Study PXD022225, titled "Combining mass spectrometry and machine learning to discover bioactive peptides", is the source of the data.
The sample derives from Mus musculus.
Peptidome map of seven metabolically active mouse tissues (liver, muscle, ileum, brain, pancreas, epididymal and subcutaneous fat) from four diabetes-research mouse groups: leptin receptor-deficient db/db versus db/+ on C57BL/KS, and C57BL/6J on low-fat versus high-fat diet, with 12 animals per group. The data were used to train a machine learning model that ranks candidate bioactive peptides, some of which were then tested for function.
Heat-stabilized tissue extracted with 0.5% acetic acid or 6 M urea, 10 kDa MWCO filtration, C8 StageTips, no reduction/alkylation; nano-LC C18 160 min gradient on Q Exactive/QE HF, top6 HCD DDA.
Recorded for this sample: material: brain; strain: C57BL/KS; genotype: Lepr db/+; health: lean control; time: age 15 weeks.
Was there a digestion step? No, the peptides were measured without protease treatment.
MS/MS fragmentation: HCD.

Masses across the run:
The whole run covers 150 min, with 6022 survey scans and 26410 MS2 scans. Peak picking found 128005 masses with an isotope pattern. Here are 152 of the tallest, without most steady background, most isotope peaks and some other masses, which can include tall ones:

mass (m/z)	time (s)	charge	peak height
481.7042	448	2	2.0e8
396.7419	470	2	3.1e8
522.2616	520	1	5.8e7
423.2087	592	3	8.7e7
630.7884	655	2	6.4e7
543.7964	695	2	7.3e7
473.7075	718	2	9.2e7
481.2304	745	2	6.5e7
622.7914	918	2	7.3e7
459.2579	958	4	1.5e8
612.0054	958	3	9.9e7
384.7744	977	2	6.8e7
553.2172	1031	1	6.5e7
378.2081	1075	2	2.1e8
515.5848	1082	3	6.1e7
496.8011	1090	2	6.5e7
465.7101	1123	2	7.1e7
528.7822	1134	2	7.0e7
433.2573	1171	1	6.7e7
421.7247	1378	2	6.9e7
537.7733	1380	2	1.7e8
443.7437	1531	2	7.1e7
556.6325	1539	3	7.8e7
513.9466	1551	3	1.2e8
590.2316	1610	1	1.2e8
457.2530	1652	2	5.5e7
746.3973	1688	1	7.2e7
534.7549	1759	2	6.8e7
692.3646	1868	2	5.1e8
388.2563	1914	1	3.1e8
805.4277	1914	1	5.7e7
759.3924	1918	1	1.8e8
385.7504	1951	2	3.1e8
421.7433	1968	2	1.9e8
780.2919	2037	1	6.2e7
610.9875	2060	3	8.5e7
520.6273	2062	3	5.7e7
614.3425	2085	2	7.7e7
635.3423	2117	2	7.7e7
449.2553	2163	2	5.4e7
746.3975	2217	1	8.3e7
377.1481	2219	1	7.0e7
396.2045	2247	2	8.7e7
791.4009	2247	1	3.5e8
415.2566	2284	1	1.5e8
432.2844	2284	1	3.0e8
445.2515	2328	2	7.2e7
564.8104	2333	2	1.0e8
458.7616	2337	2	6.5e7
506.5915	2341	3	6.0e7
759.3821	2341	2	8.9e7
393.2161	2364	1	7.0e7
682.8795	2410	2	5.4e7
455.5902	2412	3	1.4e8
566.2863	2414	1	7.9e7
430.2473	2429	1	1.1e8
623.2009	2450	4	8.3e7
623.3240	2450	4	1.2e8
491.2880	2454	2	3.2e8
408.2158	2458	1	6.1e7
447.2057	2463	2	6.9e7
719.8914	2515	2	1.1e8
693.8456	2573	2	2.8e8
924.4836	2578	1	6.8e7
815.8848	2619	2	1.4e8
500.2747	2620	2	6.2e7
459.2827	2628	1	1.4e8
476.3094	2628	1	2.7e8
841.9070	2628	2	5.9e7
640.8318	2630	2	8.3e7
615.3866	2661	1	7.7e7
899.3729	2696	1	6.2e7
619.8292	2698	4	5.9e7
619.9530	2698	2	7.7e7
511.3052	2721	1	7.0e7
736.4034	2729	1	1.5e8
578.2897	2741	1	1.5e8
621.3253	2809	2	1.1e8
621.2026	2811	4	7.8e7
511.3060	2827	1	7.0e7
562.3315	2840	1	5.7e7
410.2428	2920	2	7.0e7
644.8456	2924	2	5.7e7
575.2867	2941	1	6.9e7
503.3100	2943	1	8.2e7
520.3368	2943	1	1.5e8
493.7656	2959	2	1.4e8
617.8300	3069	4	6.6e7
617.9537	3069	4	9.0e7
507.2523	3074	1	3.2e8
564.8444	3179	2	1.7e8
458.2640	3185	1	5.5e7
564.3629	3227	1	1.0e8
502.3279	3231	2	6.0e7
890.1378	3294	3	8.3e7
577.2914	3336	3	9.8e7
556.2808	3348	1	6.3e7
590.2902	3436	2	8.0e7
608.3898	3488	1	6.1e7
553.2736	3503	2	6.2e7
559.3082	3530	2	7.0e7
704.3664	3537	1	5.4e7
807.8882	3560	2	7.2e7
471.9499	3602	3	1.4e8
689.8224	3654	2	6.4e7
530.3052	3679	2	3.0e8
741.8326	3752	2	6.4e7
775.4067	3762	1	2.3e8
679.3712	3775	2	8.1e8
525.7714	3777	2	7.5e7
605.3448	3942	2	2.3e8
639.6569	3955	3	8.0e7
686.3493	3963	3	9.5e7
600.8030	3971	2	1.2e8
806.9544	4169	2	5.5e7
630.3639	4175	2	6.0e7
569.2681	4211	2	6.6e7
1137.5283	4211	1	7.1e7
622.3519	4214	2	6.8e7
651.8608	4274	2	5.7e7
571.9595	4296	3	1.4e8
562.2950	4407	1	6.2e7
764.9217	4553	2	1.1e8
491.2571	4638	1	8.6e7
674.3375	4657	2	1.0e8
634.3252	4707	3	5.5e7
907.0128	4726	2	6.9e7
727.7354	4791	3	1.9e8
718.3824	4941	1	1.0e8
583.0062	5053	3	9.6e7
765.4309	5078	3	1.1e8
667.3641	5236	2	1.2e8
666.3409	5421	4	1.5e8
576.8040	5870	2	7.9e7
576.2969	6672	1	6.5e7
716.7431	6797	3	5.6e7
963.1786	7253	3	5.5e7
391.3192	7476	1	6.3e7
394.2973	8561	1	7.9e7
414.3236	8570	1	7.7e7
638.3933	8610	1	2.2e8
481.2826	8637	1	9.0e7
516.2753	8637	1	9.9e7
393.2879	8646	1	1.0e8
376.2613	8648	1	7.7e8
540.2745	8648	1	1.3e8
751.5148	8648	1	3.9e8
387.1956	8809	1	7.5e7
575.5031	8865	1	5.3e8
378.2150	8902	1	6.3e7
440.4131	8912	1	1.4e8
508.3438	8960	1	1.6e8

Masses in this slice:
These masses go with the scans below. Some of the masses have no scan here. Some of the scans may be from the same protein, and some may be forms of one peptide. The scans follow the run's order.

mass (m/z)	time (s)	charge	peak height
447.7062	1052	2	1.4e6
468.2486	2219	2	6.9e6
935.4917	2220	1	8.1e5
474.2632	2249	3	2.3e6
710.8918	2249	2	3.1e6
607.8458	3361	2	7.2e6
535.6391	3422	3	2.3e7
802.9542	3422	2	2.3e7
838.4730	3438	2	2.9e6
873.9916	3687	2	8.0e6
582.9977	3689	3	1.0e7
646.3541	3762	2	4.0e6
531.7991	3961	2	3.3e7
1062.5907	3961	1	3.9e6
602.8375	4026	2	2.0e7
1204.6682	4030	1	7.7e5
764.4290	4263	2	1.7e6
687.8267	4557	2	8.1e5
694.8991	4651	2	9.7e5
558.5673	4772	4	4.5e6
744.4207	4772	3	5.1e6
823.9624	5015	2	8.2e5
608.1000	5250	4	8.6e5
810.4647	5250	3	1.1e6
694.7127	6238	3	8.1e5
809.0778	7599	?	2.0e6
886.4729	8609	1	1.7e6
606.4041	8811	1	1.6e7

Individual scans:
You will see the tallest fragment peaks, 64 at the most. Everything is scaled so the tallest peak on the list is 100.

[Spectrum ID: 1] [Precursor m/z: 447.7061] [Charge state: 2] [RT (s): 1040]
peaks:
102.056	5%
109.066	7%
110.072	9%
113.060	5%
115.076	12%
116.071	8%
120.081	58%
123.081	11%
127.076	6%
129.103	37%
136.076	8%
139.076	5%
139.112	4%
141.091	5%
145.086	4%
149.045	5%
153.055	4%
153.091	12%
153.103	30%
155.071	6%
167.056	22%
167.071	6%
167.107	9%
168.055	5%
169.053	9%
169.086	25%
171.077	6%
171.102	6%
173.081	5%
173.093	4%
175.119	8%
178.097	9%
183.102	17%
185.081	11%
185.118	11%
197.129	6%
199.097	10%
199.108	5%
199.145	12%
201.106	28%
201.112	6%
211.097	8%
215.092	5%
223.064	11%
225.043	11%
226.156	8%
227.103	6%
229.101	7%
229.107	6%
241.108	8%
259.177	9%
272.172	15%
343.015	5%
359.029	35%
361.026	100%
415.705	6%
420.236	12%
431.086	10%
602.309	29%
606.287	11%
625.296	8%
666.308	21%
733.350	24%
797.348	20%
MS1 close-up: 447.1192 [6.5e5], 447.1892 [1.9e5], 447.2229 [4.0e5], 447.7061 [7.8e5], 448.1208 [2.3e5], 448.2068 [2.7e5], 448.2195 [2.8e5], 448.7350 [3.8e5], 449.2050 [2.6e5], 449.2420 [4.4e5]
Best candidate: no reliable match

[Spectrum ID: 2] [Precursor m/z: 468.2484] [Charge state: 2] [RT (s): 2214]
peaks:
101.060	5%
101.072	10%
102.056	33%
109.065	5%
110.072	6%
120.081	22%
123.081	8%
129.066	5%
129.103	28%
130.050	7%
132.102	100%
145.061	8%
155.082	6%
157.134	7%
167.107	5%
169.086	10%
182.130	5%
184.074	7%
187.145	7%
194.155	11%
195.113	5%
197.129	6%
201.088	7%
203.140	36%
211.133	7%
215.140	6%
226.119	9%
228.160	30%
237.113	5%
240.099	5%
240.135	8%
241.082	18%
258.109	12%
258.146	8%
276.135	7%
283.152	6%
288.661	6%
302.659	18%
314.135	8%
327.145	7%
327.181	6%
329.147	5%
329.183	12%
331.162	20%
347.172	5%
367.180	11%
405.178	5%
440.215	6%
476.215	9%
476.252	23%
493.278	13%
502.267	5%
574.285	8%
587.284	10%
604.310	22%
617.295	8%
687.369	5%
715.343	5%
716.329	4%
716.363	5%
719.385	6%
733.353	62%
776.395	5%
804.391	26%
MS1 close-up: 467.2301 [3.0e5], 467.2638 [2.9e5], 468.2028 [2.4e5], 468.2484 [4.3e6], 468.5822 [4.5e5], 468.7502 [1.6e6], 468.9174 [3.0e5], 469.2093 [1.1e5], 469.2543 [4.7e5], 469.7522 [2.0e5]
Best candidate: KEAFQEAL
Confidence in the match: very strong
Source protein: Thioredoxin (Txn, P10639)
What each peak is: 132.102 y1, 203.140 y2, 258.146 b2, 329.183 b3, 476.252 b4, 604.310 b5, 302.659 b5++, 733.353 b6, 367.180 b6++, 804.391 b7, 240.135 b2-H2O, 587.284 b5-NH3, 715.343 b6-H2O, 716.329 b6-NH3, 776.395 a7, 201.088 internal-EA, 240.099 internal-QE-H2O, 258.109 internal-QE, 276.135 internal-FQ, 329.147 internal-QEA, 347.172 internal-AFQ, 405.178 internal-FQE, 476.215 internal-EAFQ, 101.072 immonium Q, 102.056 immonium E, 120.081 immonium F

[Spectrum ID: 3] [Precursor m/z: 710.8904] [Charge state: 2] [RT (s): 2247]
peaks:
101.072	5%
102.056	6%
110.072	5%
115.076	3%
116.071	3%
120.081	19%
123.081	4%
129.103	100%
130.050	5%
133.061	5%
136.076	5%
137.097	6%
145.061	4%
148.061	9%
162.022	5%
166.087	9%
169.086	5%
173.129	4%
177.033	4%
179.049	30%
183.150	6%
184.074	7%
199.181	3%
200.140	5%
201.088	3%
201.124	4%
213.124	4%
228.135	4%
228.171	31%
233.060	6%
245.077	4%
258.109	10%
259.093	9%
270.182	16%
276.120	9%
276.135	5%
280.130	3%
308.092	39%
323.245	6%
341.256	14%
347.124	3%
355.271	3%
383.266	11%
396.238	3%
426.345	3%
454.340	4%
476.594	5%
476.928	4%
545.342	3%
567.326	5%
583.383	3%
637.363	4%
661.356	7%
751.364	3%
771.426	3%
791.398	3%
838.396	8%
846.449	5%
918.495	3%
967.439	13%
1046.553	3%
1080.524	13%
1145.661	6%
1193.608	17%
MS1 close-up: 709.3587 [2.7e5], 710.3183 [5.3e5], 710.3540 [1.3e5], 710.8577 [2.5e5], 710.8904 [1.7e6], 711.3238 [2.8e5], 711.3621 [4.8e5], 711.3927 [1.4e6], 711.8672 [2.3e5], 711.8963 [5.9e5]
Best candidate: VKLIESKEAFQE
Confidence in the match: very strong
Source protein: Thioredoxin (Txn, P10639)
What each peak is: 148.061 y1, 276.120 y2, 751.364 y6, 838.396 y7, 967.439 y8, 1080.524 y9, 1193.608 y10, 661.356 y11++, 228.171 b2, 341.256 b3, 454.340 b4, 583.383 b5, 1145.661 b10, 637.363 b11++, 130.050 y1-H2O, 258.109 y2-H2O, 259.093 y2-NH3, 323.245 b3-H2O, 426.345 a4, 355.271 internal-KLI, 101.072 immonium Q, 102.056 immonium E, 120.081 immonium F

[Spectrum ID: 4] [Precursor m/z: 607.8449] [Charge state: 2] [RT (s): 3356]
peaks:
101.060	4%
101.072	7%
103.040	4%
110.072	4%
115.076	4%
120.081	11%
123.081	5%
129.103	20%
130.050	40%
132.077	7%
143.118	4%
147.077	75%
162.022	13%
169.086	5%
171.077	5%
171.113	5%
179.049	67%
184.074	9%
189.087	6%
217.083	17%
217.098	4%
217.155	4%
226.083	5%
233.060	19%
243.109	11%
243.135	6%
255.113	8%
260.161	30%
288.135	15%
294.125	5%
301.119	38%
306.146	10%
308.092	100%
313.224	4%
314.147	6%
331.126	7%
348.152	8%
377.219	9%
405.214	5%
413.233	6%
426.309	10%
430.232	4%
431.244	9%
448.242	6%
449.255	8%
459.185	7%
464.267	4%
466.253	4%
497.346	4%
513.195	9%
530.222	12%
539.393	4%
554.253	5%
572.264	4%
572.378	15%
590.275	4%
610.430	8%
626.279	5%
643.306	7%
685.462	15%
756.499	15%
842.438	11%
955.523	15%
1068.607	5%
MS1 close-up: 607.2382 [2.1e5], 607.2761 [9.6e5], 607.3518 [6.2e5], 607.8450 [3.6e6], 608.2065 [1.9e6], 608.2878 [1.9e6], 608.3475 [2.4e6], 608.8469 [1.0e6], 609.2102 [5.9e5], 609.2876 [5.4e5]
Best candidate: TDNQAIKALLQ
Confidence in the match: very strong
Source protein: Myotrophin (Mtpn, P62774)
What each peak is: 147.077 y1, 260.161 y2, 572.378 y5, 685.462 y6, 756.499 y7, 217.083 b2, 331.126 b3, 459.185 b4, 530.222 b5, 643.306 b6, 842.438 b8, 955.523 b9, 1068.607 b10, 130.050 y1-NH3, 243.135 y2-NH3, 513.195 b5-NH3, 626.279 b6-NH3, 189.087 a2, 313.224 internal-AIK, 314.147 internal-NQA, 426.309 internal-IKAL, 101.072 immonium Q

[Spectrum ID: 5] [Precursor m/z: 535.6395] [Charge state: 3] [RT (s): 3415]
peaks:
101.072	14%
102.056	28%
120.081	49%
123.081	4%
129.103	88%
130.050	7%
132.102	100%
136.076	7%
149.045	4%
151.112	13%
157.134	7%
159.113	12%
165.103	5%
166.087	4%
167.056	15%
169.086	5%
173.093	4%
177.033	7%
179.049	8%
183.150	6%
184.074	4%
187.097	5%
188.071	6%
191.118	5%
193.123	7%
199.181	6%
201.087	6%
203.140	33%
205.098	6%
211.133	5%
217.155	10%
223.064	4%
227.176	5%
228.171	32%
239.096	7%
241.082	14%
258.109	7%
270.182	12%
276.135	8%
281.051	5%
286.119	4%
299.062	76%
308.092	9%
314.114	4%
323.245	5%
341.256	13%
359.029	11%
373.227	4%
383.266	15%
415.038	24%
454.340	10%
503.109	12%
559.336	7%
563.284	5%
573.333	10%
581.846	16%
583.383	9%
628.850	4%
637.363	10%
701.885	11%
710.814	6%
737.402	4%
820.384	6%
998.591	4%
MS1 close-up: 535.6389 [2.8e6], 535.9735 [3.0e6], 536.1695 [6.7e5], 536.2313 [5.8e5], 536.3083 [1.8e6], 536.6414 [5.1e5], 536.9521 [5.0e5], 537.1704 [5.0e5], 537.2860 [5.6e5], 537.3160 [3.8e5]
Compared with scan 3, this peptide measures about 184.13 Da heavier. The peaks in common include that scan's b2, b3, b4, b5 and b11++.
Best candidate: VKLIESKEAFQEAL
Confidence in the match: very strong
Source protein: Thioredoxin (Txn, P10639)
What each peak is: 132.102 y1, 203.140 y2, 228.171 b2, 341.256 b3, 454.340 b4, 583.383 b5, 998.591 b9, 573.333 b10++, 637.363 b11++, 701.885 b12++, 737.402 b13++, 323.245 b3-H2O, 628.850 b11-NH3++, 101.072 immonium Q, 102.056 immonium E, 120.081 immonium F

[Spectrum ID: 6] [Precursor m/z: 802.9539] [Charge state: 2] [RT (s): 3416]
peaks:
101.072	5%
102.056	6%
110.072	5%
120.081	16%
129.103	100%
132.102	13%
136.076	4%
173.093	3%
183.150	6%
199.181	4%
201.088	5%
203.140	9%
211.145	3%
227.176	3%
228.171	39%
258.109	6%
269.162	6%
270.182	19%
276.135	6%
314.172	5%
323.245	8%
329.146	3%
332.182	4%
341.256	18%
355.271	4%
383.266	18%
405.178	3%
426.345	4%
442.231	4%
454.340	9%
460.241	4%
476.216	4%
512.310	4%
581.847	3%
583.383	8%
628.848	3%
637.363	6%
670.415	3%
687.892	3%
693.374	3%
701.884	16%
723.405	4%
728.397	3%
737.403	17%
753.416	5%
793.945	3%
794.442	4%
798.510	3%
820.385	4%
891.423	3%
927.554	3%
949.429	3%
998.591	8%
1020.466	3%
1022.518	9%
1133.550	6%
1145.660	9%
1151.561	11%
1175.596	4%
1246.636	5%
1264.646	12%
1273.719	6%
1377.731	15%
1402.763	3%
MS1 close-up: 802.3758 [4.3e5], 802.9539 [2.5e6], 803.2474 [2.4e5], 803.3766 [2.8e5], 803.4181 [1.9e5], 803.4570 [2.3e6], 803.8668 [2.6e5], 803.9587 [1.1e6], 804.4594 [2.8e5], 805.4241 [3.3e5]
The same neutral mass as scan 5, in a different charge state and at about the same time. Shared peaks include that scan's b4, b5, b9, b11++, b12++, b13++, y1 and y2.
Best candidate: VKLIESKEAFQEAL
Confidence in the match: very strong
Source protein: Thioredoxin (Txn, P10639)
What each peak is: 132.102 y1, 203.140 y2, 332.182 y3, 460.241 y4, 1022.518 y9, 1151.561 y10, 1264.646 y11, 1377.731 y12, 753.416 y13++, 228.171 b2, 341.256 b3, 454.340 b4, 583.383 b5, 670.415 b6, 798.510 b7, 927.554 b8, 998.591 b9, 1145.660 b10, 1273.719 b11, 637.363 b11++, 1402.763 b12, 701.884 b12++, 737.403 b13++, 314.172 y3-H2O, 442.231 y4-H2O, 1133.550 y10-H2O, 1246.636 y11-H2O, 211.145 b2-NH3, 323.245 b3-H2O, 628.848 b11-NH3++, 693.374 b12-NH3++, 728.397 b13-H2O++, 426.345 a4, 793.945 prec-H2O++, 794.442 prec-NH3++, 173.093 internal-EA-CO, 199.181 internal-LI-CO, 201.088 internal-EA, 227.176 internal-LI, 258.109 internal-QE, 276.135 internal-FQ, 329.146 internal-QEA, 355.271 internal-KLI, 405.178 internal-FQE, 476.216 internal-EAFQ, 101.072 immonium Q, 102.056 immonium E, 120.081 immonium F

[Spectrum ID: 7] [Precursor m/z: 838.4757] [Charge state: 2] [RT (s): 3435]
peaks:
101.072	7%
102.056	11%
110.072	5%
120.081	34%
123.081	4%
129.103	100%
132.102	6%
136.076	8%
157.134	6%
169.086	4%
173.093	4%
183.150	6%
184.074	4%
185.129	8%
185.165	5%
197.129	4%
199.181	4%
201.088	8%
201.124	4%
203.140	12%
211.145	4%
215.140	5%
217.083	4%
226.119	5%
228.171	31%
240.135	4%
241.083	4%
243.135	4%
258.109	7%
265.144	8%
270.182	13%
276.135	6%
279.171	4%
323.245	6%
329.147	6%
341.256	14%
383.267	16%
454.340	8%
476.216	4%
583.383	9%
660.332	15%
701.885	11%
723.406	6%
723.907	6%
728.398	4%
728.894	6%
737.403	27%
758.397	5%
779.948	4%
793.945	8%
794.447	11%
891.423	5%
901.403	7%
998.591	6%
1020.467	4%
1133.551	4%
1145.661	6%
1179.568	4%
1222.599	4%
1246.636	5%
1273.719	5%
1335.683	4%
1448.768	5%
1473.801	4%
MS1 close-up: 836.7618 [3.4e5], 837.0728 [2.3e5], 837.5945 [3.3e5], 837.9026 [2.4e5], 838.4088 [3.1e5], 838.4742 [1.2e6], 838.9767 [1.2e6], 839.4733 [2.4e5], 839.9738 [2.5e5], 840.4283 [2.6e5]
Relative to scan 5, this peptide measures about 71.04 Da heavier. The peaks in common include scan 5's b2, b3, b4, b5, b9, b12++ and b13++. Moved by the same mass: that scan's y1 to 203.140 (y2 here).
Best candidate: VKLIESKEAFQEALA
Confidence in the match: very strong
Source protein: Thioredoxin (Txn, P10639)
What each peak is: 203.140 y2, 1222.599 y11, 1335.683 y12, 1448.768 y13, 228.171 b2, 341.256 b3, 454.340 b4, 583.383 b5, 998.591 b9, 1145.661 b10, 1273.719 b11, 701.885 b12++, 1473.801 b13, 737.403 b13++, 793.945 b14++, 185.129 y2-H2O, 660.332 y6-H2O, 211.145 b2-NH3, 323.245 b3-H2O, 728.398 b13-H2O++, 728.894 b13-NH3++, 329.147 internal-QEA, 476.216 internal-EAFQ, 101.072 immonium Q, 102.056 immonium E, 120.081 immonium F, 794.447 b14++ isotope

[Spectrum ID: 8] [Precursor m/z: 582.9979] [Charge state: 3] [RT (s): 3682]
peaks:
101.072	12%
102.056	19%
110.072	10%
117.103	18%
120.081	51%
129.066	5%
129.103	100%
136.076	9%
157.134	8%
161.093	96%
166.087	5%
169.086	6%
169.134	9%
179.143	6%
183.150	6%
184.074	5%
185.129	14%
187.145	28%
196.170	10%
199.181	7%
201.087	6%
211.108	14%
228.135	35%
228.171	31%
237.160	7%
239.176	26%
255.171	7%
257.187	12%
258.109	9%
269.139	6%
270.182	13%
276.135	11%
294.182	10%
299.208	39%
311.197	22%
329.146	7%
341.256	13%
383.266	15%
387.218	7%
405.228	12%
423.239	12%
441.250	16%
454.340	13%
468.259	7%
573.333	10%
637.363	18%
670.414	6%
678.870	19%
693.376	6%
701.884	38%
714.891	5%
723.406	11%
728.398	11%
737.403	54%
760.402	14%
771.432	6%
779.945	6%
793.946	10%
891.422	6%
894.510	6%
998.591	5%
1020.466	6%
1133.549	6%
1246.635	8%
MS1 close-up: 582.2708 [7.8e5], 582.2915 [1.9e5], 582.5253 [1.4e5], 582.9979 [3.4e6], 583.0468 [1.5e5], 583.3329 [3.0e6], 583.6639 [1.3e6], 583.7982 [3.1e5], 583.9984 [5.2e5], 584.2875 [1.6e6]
Relative to scan 7, the neutral mass is about 71.04 Da heavier. The peaks in common include that scan's b2, b3, b4, b9, b12++, b13++ and b14++.
Best candidate: VKLIESKEAFQEALAA
Confidence in the match: very strong
Source protein: Thioredoxin (Txn, P10639)
What each peak is: 161.093 y2, 760.402 y14++, 228.171 b2, 341.256 b3, 454.340 b4, 670.414 b6, 998.591 b9, 573.333 b10++, 637.363 b11++, 701.884 b12++, 737.403 b13++, 793.946 b14++, 693.376 b12-NH3++, 728.398 b13-H2O++, 329.146 internal-QEA, 101.072 immonium Q, 102.056 immonium E, 120.081 immonium F

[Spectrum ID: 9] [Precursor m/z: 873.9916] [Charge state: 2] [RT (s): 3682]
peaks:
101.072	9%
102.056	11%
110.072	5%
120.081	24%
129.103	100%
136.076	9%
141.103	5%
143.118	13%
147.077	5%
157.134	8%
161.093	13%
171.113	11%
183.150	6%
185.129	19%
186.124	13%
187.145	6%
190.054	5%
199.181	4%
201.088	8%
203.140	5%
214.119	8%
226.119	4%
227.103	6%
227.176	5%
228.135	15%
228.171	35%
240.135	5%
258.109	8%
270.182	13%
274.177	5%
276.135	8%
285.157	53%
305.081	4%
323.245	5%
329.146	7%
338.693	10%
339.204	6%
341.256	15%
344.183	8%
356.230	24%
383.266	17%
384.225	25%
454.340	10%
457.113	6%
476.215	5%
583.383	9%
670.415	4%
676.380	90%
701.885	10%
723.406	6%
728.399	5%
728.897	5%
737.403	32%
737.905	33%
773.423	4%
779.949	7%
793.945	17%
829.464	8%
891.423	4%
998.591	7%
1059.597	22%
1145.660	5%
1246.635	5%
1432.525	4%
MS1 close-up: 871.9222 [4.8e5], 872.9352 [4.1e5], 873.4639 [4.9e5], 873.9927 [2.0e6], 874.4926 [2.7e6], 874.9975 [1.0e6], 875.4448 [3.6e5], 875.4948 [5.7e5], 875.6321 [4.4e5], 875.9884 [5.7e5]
Same neutral mass as scan 8, in a different charge state and at about the same time. Recurring here: scan 8's b3, b4, b6, b9, b12++, b13++, b14++ and y2.
Best candidate: VKLIESKEAFQEALAA
Confidence in the match: very strong
Source protein: Thioredoxin (Txn, P10639)
What each peak is: 161.093 y2, 274.177 y3, 228.171 b2, 341.256 b3, 454.340 b4, 583.383 b5, 670.415 b6, 998.591 b9, 1145.660 b10, 701.885 b12++, 737.403 b13++, 793.945 b14++, 829.464 b15++, 323.245 b3-H2O, 728.399 b13-H2O++, 728.897 b13-NH3++, 329.146 internal-QEA, 476.215 internal-EAFQ, 101.072 immonium Q, 102.056 immonium E, 120.081 immonium F, 737.905 b13++ isotope

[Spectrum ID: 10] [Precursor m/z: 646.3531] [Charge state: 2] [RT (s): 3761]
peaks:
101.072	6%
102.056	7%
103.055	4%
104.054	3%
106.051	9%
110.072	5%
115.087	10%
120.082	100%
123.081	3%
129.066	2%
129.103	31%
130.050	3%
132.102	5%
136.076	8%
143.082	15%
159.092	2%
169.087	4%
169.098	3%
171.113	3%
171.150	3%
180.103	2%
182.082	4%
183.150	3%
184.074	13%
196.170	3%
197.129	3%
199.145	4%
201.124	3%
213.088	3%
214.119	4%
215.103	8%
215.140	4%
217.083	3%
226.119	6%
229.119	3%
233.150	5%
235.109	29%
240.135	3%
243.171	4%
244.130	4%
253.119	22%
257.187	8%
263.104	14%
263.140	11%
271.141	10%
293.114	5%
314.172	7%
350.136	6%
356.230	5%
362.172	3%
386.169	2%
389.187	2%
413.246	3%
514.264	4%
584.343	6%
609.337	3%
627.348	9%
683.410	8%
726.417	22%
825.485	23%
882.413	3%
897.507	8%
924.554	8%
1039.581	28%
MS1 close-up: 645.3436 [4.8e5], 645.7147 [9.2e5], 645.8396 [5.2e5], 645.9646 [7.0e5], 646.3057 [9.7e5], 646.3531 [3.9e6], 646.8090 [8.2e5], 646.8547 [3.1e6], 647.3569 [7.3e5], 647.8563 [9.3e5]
Best candidate: AAAGDKLVVVDFS
Confidence in the match: very strong
Source protein: Thioredoxin (Txn, P10639)
What each peak is: 106.051 y1, 253.119 y2, 143.082 b2, 214.119 b3, 271.141 b4, 386.169 b5, 514.264 b6, 627.348 b7, 726.417 b8, 825.485 b9, 413.246 b9++, 924.554 b10, 1039.581 b11, 235.109 y2-H2O, 350.136 y3-H2O, 609.337 b7-H2O, 115.087 a2, 101.072 internal-AG-CO, 129.066 internal-AG, 171.150 internal-VV-CO, 199.145 internal-VV, 215.103 internal-VD, 244.130 internal-DK, 263.104 internal-DF, 314.172 internal-VVD, 362.172 internal-VDF, 120.082 immonium F

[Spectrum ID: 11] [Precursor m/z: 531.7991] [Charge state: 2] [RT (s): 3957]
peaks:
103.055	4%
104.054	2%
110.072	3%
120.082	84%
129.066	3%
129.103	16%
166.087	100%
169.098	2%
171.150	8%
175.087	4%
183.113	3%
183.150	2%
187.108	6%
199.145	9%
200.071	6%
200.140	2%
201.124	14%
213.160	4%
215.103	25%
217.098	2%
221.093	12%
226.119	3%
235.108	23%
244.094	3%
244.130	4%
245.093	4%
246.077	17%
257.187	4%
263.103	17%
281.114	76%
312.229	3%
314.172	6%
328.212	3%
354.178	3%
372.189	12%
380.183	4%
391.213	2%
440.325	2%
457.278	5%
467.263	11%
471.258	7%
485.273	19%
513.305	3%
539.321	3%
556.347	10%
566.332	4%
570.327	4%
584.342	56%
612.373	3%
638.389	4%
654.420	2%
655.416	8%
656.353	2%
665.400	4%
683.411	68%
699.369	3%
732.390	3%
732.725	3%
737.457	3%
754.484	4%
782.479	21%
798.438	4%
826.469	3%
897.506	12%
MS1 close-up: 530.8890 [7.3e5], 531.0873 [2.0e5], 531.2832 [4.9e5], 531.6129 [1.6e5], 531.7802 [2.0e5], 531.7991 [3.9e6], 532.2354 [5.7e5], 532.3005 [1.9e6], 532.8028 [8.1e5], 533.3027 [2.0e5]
Best candidate: AGDKLVVVDF
Confidence in the match: very strong
Source protein: Thioredoxin (Txn, P10639)
What each peak is: 166.087 y1, 281.114 y2, 380.183 y3, 129.066 b2, 244.094 b3, 372.189 b4, 485.273 b5, 584.342 b6, 683.411 b7, 782.479 b8, 897.506 b9, 263.103 y2-H2O, 354.178 b4-H2O, 467.263 b5-H2O, 566.332 b6-H2O, 665.400 b7-H2O, 457.278 a5, 556.347 a6, 655.416 a7, 754.484 a8, 171.150 internal-VV-CO, 187.108 internal-VD-CO, 199.145 internal-VV, 213.160 internal-LV, 215.103 internal-VD, 244.130 internal-DK, 312.229 internal-LVV, 314.172 internal-VVD, 440.325 internal-KLVV, 120.082 immonium F

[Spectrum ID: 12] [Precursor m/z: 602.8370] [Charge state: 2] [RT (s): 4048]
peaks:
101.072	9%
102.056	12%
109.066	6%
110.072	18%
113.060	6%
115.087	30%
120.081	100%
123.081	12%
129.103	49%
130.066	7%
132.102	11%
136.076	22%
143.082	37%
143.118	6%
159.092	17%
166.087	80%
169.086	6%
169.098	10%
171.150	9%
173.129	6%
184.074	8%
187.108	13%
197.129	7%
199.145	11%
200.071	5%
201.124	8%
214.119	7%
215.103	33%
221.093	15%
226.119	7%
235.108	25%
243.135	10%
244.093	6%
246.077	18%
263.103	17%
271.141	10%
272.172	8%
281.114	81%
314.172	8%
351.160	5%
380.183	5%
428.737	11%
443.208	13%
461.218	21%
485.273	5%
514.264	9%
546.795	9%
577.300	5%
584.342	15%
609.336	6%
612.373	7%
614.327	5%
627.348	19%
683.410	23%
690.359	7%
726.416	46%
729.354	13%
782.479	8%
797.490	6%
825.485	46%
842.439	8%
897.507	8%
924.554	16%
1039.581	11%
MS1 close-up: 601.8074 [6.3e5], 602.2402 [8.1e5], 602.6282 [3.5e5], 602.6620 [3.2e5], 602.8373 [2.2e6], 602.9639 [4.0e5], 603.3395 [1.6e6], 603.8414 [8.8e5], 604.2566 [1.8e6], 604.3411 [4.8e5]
Against scan 10, this peptide measures about 87.03 Da lighter. Shared peaks include scan 10's b3, b4, b6, b7, b8, b9, b10 and b11. Moved by the same mass: scan 10's y2 to 166.087 (y1 here).
Best candidate: AAAGDKLVVVDF
Confidence in the match: very strong
Source protein: Thioredoxin (Txn, P10639)
What each peak is: 166.087 y1, 281.114 y2, 380.183 y3, 143.082 b2, 214.119 b3, 271.141 b4, 514.264 b6, 627.348 b7, 726.416 b8, 825.485 b9, 924.554 b10, 1039.581 b11, 263.103 y2-H2O, 609.336 b7-H2O, 115.087 a2, 797.490 a9, 171.150 internal-VV-CO, 187.108 internal-VD-CO, 199.145 internal-VV, 215.103 internal-VD, 244.093 internal-AGD, 314.172 internal-VVD, 120.081 immonium F

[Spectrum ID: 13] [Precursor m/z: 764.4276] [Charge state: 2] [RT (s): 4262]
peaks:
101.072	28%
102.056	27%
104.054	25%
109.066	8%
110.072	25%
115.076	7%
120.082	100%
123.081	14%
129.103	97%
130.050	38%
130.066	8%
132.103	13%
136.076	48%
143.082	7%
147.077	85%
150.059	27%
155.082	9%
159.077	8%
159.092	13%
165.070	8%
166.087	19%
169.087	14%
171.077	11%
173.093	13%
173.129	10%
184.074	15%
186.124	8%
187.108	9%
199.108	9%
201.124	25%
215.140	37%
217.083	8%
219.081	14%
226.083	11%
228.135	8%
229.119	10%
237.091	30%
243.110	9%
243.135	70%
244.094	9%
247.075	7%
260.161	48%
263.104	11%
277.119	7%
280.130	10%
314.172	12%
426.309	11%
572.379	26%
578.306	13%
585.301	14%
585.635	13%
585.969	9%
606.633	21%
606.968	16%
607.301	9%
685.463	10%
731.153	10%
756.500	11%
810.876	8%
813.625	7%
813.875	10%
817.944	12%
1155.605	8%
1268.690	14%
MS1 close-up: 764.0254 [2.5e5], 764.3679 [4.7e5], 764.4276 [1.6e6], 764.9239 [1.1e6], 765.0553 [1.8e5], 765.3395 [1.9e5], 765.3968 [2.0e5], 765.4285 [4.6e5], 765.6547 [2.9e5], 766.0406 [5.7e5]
Relative to scan 4, this peptide measures about 313.17 Da heavier. Shared peaks include that scan's y1, y2, y5, y6 and y7. Moved by the same mass: that scan's b8 to 1155.605 (b11 here), b9 to 1268.690 (b12 here).
Best candidate: LEATDNQAIKALLQ
Confidence in the match: very strong
Source protein: Myotrophin (Mtpn, P62774)
What each peak is: 147.077 y1, 260.161 y2, 572.379 y5, 685.463 y6, 756.500 y7, 243.135 b2, 314.172 b3, 1155.605 b11, 578.306 b11++, 1268.690 b12, 130.050 y1-NH3, 215.140 a2, 426.309 internal-IKAL, 101.072 immonium Q, 102.056 immonium E

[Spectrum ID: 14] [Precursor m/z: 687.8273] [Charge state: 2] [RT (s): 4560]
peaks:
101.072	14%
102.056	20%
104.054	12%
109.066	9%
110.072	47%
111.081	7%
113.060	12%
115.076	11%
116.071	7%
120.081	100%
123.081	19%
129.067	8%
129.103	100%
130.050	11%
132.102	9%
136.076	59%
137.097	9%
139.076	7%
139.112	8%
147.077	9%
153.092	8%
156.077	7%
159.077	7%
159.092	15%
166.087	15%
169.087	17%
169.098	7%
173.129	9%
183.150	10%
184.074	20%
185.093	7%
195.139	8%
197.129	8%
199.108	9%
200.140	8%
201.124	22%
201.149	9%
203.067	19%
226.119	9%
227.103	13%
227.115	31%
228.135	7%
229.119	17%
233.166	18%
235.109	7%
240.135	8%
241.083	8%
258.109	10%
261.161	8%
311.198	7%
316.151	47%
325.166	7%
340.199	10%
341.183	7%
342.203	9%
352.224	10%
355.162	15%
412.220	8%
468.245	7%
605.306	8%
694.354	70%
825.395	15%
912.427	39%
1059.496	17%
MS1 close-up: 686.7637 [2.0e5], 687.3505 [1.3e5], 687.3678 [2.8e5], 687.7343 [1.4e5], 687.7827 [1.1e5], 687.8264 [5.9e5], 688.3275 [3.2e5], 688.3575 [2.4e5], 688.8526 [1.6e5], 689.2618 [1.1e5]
Best candidate: SDLFSMPEQLHA
Confidence in the match: very strong
Source protein: Protein FAM171B (Fam171b, Q14CH0)
What each peak is: 227.115 y2, 340.199 y3, 694.354 y6, 825.395 y7, 912.427 y8, 1059.496 y9, 203.067 b2, 316.151 b3, 355.162 internal-PEQ, 468.245 internal-PEQL, 605.306 internal-PEQLH, 101.072 immonium Q, 102.056 immonium E, 104.054 immonium M, 110.072 immonium H, 120.081 immonium F

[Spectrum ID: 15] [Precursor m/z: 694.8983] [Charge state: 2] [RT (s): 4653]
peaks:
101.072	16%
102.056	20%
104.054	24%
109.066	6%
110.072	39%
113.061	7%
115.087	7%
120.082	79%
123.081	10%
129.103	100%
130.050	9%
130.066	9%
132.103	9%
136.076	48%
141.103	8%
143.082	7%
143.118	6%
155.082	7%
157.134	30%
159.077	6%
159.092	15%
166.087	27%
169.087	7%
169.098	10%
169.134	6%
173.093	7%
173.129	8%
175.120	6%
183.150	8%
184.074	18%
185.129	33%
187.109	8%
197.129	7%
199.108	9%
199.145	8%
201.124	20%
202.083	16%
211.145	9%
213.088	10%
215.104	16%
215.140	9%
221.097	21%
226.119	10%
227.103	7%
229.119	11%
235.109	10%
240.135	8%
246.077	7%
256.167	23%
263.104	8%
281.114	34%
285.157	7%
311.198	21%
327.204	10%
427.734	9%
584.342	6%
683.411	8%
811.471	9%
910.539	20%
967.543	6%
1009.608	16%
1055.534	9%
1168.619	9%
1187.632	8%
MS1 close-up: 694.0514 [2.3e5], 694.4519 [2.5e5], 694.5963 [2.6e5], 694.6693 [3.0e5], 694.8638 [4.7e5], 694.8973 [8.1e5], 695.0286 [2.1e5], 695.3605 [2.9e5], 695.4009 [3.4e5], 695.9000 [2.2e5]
Against scan 12, this peptide measures about 184.12 Da heavier. The peaks in common include scan 12's y1 and y2. Shifted by that mass: that scan's b2 to 327.204 (b4 here), b7 to 811.471 (b9 here), b8 to 910.539 (b10 here), b9 to 1009.608 (b11 here).
Best candidate: ALAAAGDKLVVVDF
Confidence in the match: very strong
Source protein: Thioredoxin (Txn, P10639)
What each peak is: 166.087 y1, 281.114 y2, 185.129 b2, 256.167 b3, 327.204 b4, 811.471 b9, 910.539 b10, 1009.608 b11, 263.104 y2-H2O, 1187.632 y12-NH3, 157.134 a2, 120.082 immonium F

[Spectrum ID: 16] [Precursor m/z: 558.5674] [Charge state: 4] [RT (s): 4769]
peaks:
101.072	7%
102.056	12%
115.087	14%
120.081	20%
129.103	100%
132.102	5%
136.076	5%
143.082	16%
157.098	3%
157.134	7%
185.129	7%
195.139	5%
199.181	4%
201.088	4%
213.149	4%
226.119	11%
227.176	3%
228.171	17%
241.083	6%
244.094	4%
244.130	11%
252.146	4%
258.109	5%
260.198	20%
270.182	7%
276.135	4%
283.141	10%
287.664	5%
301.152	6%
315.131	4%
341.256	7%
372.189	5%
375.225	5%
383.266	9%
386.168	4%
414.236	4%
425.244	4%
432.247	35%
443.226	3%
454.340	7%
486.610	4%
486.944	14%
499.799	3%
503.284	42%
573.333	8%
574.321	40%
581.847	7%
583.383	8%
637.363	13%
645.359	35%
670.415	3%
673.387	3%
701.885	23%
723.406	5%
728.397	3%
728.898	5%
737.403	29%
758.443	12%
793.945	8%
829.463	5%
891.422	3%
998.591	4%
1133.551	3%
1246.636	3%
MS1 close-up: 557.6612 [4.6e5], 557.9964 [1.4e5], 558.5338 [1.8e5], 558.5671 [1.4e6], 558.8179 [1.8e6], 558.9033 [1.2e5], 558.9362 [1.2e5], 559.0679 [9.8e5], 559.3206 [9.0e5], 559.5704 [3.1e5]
Against scan 8, this peptide measures about 484.27 Da heavier. Recurring here: that scan's b4, b6, b9, b10++, b11++, b12++, b13++ and b14++. Moved by the same mass: that scan's y2 to 645.359 (y7 here).
Best candidate: VKLIESKEAFQEALAAAGDKL
Confidence in the match: very strong
Source protein: Thioredoxin (Txn, P10639)
What each peak is: 132.102 y1, 260.198 y2, 375.225 y3, 432.247 y4, 503.284 y5, 252.146 y5++, 574.321 y6, 287.664 y6++, 645.359 y7, 758.443 y8, 228.171 b2, 341.256 b3, 454.340 b4, 583.383 b5, 670.415 b6, 998.591 b9, 499.799 b9++, 573.333 b10++, 637.363 b11++, 425.244 b11+++, 701.885 b12++, 737.403 b13++, 793.945 b14++, 414.236 y4-H2O, 728.397 b13-H2O++, 115.087 internal-AA-CO, 143.082 internal-AA, 157.134 internal-AL-CO, 185.129 internal-AL, 199.181 internal-LI-CO, 201.088 internal-EA, 227.176 internal-LI, 244.094 internal-AGD, 244.130 internal-DK, 258.109 internal-QE, 276.135 internal-FQ, 301.152 internal-GDK, 315.131 internal-AAGD, 372.189 internal-AGDK, 101.072 immonium Q, 102.056 immonium E, 120.081 immonium F, 728.898 b13-H2O++ isotope

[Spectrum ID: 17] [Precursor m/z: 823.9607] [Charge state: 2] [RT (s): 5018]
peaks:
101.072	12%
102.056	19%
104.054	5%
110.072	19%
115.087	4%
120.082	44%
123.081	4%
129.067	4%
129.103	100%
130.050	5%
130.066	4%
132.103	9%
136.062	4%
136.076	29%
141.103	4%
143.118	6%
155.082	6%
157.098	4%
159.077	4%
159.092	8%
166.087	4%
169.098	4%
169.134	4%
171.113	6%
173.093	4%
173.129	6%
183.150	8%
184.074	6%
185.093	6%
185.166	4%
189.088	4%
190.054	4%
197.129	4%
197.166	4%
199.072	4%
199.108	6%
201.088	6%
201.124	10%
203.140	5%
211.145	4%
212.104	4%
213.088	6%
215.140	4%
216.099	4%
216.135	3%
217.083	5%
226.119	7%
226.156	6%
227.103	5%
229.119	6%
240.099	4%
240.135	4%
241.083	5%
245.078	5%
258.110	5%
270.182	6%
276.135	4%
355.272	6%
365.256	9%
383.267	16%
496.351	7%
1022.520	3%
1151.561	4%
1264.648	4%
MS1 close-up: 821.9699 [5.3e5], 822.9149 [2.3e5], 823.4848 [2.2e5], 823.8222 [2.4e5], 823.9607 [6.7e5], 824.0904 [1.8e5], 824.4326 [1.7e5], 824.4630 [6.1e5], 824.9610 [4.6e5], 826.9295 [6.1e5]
Against scan 5, the neutral mass is about 42.01 Da heavier. Shared peaks include that scan's y1 and y2. Shifted by that mass: that scan's b2 to 270.182, b3 to 383.267, b4 to 496.351.
Best candidate: [+42.0106]-VKLIESKEAFQEAL
Confidence in the match: strong
Source protein: Thioredoxin (Txn, P10639)
What each peak is: 132.103 y1, 203.140 y2, 1022.520 y9, 1151.561 y10, 1264.648 y11, 270.182 b2, 383.267 b3, 496.351 b4, 365.256 b3-H2O, 355.272 a3, 101.072 immonium Q, 102.056 immonium E, 120.082 immonium F

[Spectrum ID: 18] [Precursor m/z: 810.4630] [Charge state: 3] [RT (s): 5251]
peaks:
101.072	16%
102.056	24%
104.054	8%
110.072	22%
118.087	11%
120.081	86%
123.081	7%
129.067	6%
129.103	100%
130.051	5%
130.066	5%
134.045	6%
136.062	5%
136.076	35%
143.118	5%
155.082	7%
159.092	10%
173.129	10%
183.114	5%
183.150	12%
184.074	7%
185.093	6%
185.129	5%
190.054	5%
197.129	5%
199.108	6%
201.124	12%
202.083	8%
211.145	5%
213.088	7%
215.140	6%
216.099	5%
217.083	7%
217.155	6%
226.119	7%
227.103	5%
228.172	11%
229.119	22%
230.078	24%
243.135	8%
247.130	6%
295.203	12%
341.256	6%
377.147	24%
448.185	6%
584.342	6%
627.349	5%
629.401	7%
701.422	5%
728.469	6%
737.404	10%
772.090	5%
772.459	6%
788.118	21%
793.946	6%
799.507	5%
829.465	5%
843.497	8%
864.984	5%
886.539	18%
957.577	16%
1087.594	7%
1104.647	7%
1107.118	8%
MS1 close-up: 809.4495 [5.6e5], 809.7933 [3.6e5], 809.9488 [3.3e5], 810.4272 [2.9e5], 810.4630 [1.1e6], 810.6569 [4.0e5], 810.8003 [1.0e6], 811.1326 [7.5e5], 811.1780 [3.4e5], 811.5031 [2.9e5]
Compared with scan 16, the neutral mass is about 198.13 Da heavier. Shared peaks include scan 16's b2, b3, b13++ and b14++. Shifted by that mass: scan 16's y5 to 701.422 (y7 here), y6 to 772.459 (y8 here), y7 to 843.497 (y9 here).
Best candidate: VKLIESKEAFQEALAAAGDKLVV
Confidence in the match: strong
Source protein: Thioredoxin (Txn, P10639)
What each peak is: 118.087 y1, 217.155 y2, 701.422 y7, 772.459 y8, 843.497 y9, 228.172 b2, 341.256 b3, 737.404 b13++, 793.946 b14++, 829.465 b15++, 864.984 b16++, 1107.118 b21++, 211.145 b2-NH3, 101.072 immonium Q, 102.056 immonium E, 120.081 immonium F

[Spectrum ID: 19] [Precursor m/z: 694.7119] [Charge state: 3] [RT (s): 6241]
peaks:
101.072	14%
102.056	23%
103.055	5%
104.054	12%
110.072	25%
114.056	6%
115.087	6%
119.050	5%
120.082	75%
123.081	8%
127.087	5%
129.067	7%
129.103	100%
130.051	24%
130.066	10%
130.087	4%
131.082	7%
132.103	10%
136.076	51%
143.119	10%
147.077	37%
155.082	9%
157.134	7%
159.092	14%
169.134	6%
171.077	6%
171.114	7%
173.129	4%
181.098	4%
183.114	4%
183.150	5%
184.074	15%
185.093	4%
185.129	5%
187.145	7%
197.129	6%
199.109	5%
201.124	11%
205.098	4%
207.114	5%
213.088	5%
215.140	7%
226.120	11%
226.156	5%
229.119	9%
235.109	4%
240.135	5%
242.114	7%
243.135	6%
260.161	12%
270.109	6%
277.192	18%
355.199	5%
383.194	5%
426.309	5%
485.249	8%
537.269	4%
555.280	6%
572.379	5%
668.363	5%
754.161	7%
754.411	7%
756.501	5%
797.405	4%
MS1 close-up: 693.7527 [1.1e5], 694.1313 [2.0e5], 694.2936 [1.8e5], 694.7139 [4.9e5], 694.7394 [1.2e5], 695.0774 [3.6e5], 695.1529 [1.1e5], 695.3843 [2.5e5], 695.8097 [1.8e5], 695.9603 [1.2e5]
Compared with scan 13, the neutral mass is about 554.27 Da heavier. The peaks in common include that scan's y1, y2, y5 and y7. Moved by the same mass: scan 13's b2 to 797.405 (b8 here).
Best candidate: PDGLTALEATDNQAIKALLQ
Confidence in the match: very strong
Source protein: Myotrophin (Mtpn, P62774)
What each peak is: 147.077 y1, 260.161 y2, 572.379 y5, 756.501 y7, 213.088 b2, 270.109 b3, 383.194 b4, 555.280 b6, 668.363 b7, 797.405 b8, 129.067 y1-H2O, 130.051 y1-NH3, 243.135 y2-NH3, 537.269 b6-H2O, 185.093 a2, 242.114 a3, 355.199 a4, 101.072 immonium Q, 102.056 immonium E

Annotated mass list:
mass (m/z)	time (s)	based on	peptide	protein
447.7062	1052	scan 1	no label	-
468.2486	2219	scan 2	KEAFQEAL	Txn
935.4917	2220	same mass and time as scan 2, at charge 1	KEAFQEAL	Txn
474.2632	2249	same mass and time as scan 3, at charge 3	VKLIESKEAFQE	Txn
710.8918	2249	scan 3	VKLIESKEAFQE	Txn
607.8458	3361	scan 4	TDNQAIKALLQ	Mtpn
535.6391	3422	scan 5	VKLIESKEAFQEAL	Txn
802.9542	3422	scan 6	VKLIESKEAFQEAL	Txn
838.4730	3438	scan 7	VKLIESKEAFQEALA	Txn
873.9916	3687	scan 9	VKLIESKEAFQEALAA	Txn
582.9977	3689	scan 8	VKLIESKEAFQEALAA	Txn
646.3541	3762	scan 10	AAAGDKLVVVDFS	Txn
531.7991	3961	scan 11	AGDKLVVVDF	Txn
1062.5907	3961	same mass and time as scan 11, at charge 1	AGDKLVVVDF	Txn
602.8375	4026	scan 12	AAAGDKLVVVDF	Txn
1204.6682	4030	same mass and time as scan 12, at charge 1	AAAGDKLVVVDF	Txn
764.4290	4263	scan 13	LEATDNQAIKALLQ	Mtpn
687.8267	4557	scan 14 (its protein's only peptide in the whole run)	SDLFSMPEQLHA	Fam171b (rests on one peptide)
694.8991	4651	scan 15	ALAAAGDKLVVVDF	Txn
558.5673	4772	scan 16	VKLIESKEAFQEALAAAGDKL	Txn
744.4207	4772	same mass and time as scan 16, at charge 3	VKLIESKEAFQEALAAAGDKL	Txn
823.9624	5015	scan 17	[+42.0106]-VKLIESKEAFQEAL	Txn
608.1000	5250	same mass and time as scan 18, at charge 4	VKLIESKEAFQEALAAAGDKLVV	Txn
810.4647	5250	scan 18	VKLIESKEAFQEALAAAGDKLVV	Txn
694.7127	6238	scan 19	PDGLTALEATDNQAIKALLQ	Mtpn
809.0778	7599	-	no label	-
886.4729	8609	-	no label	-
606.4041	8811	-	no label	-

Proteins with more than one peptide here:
- Scans 2, 3, 5, 6, 7, 8, 9, 10, 11, 12, 15, 16, 17 and 18: 11 peptides of Thioredoxin (Txn, P10639). These scans cover residues 2-28 of its 105 residues.
- Scans 4, 13 and 19: 3 peptides of Myotrophin (Mtpn, P62774). These scans cover residues 99-118 of its 118 residues.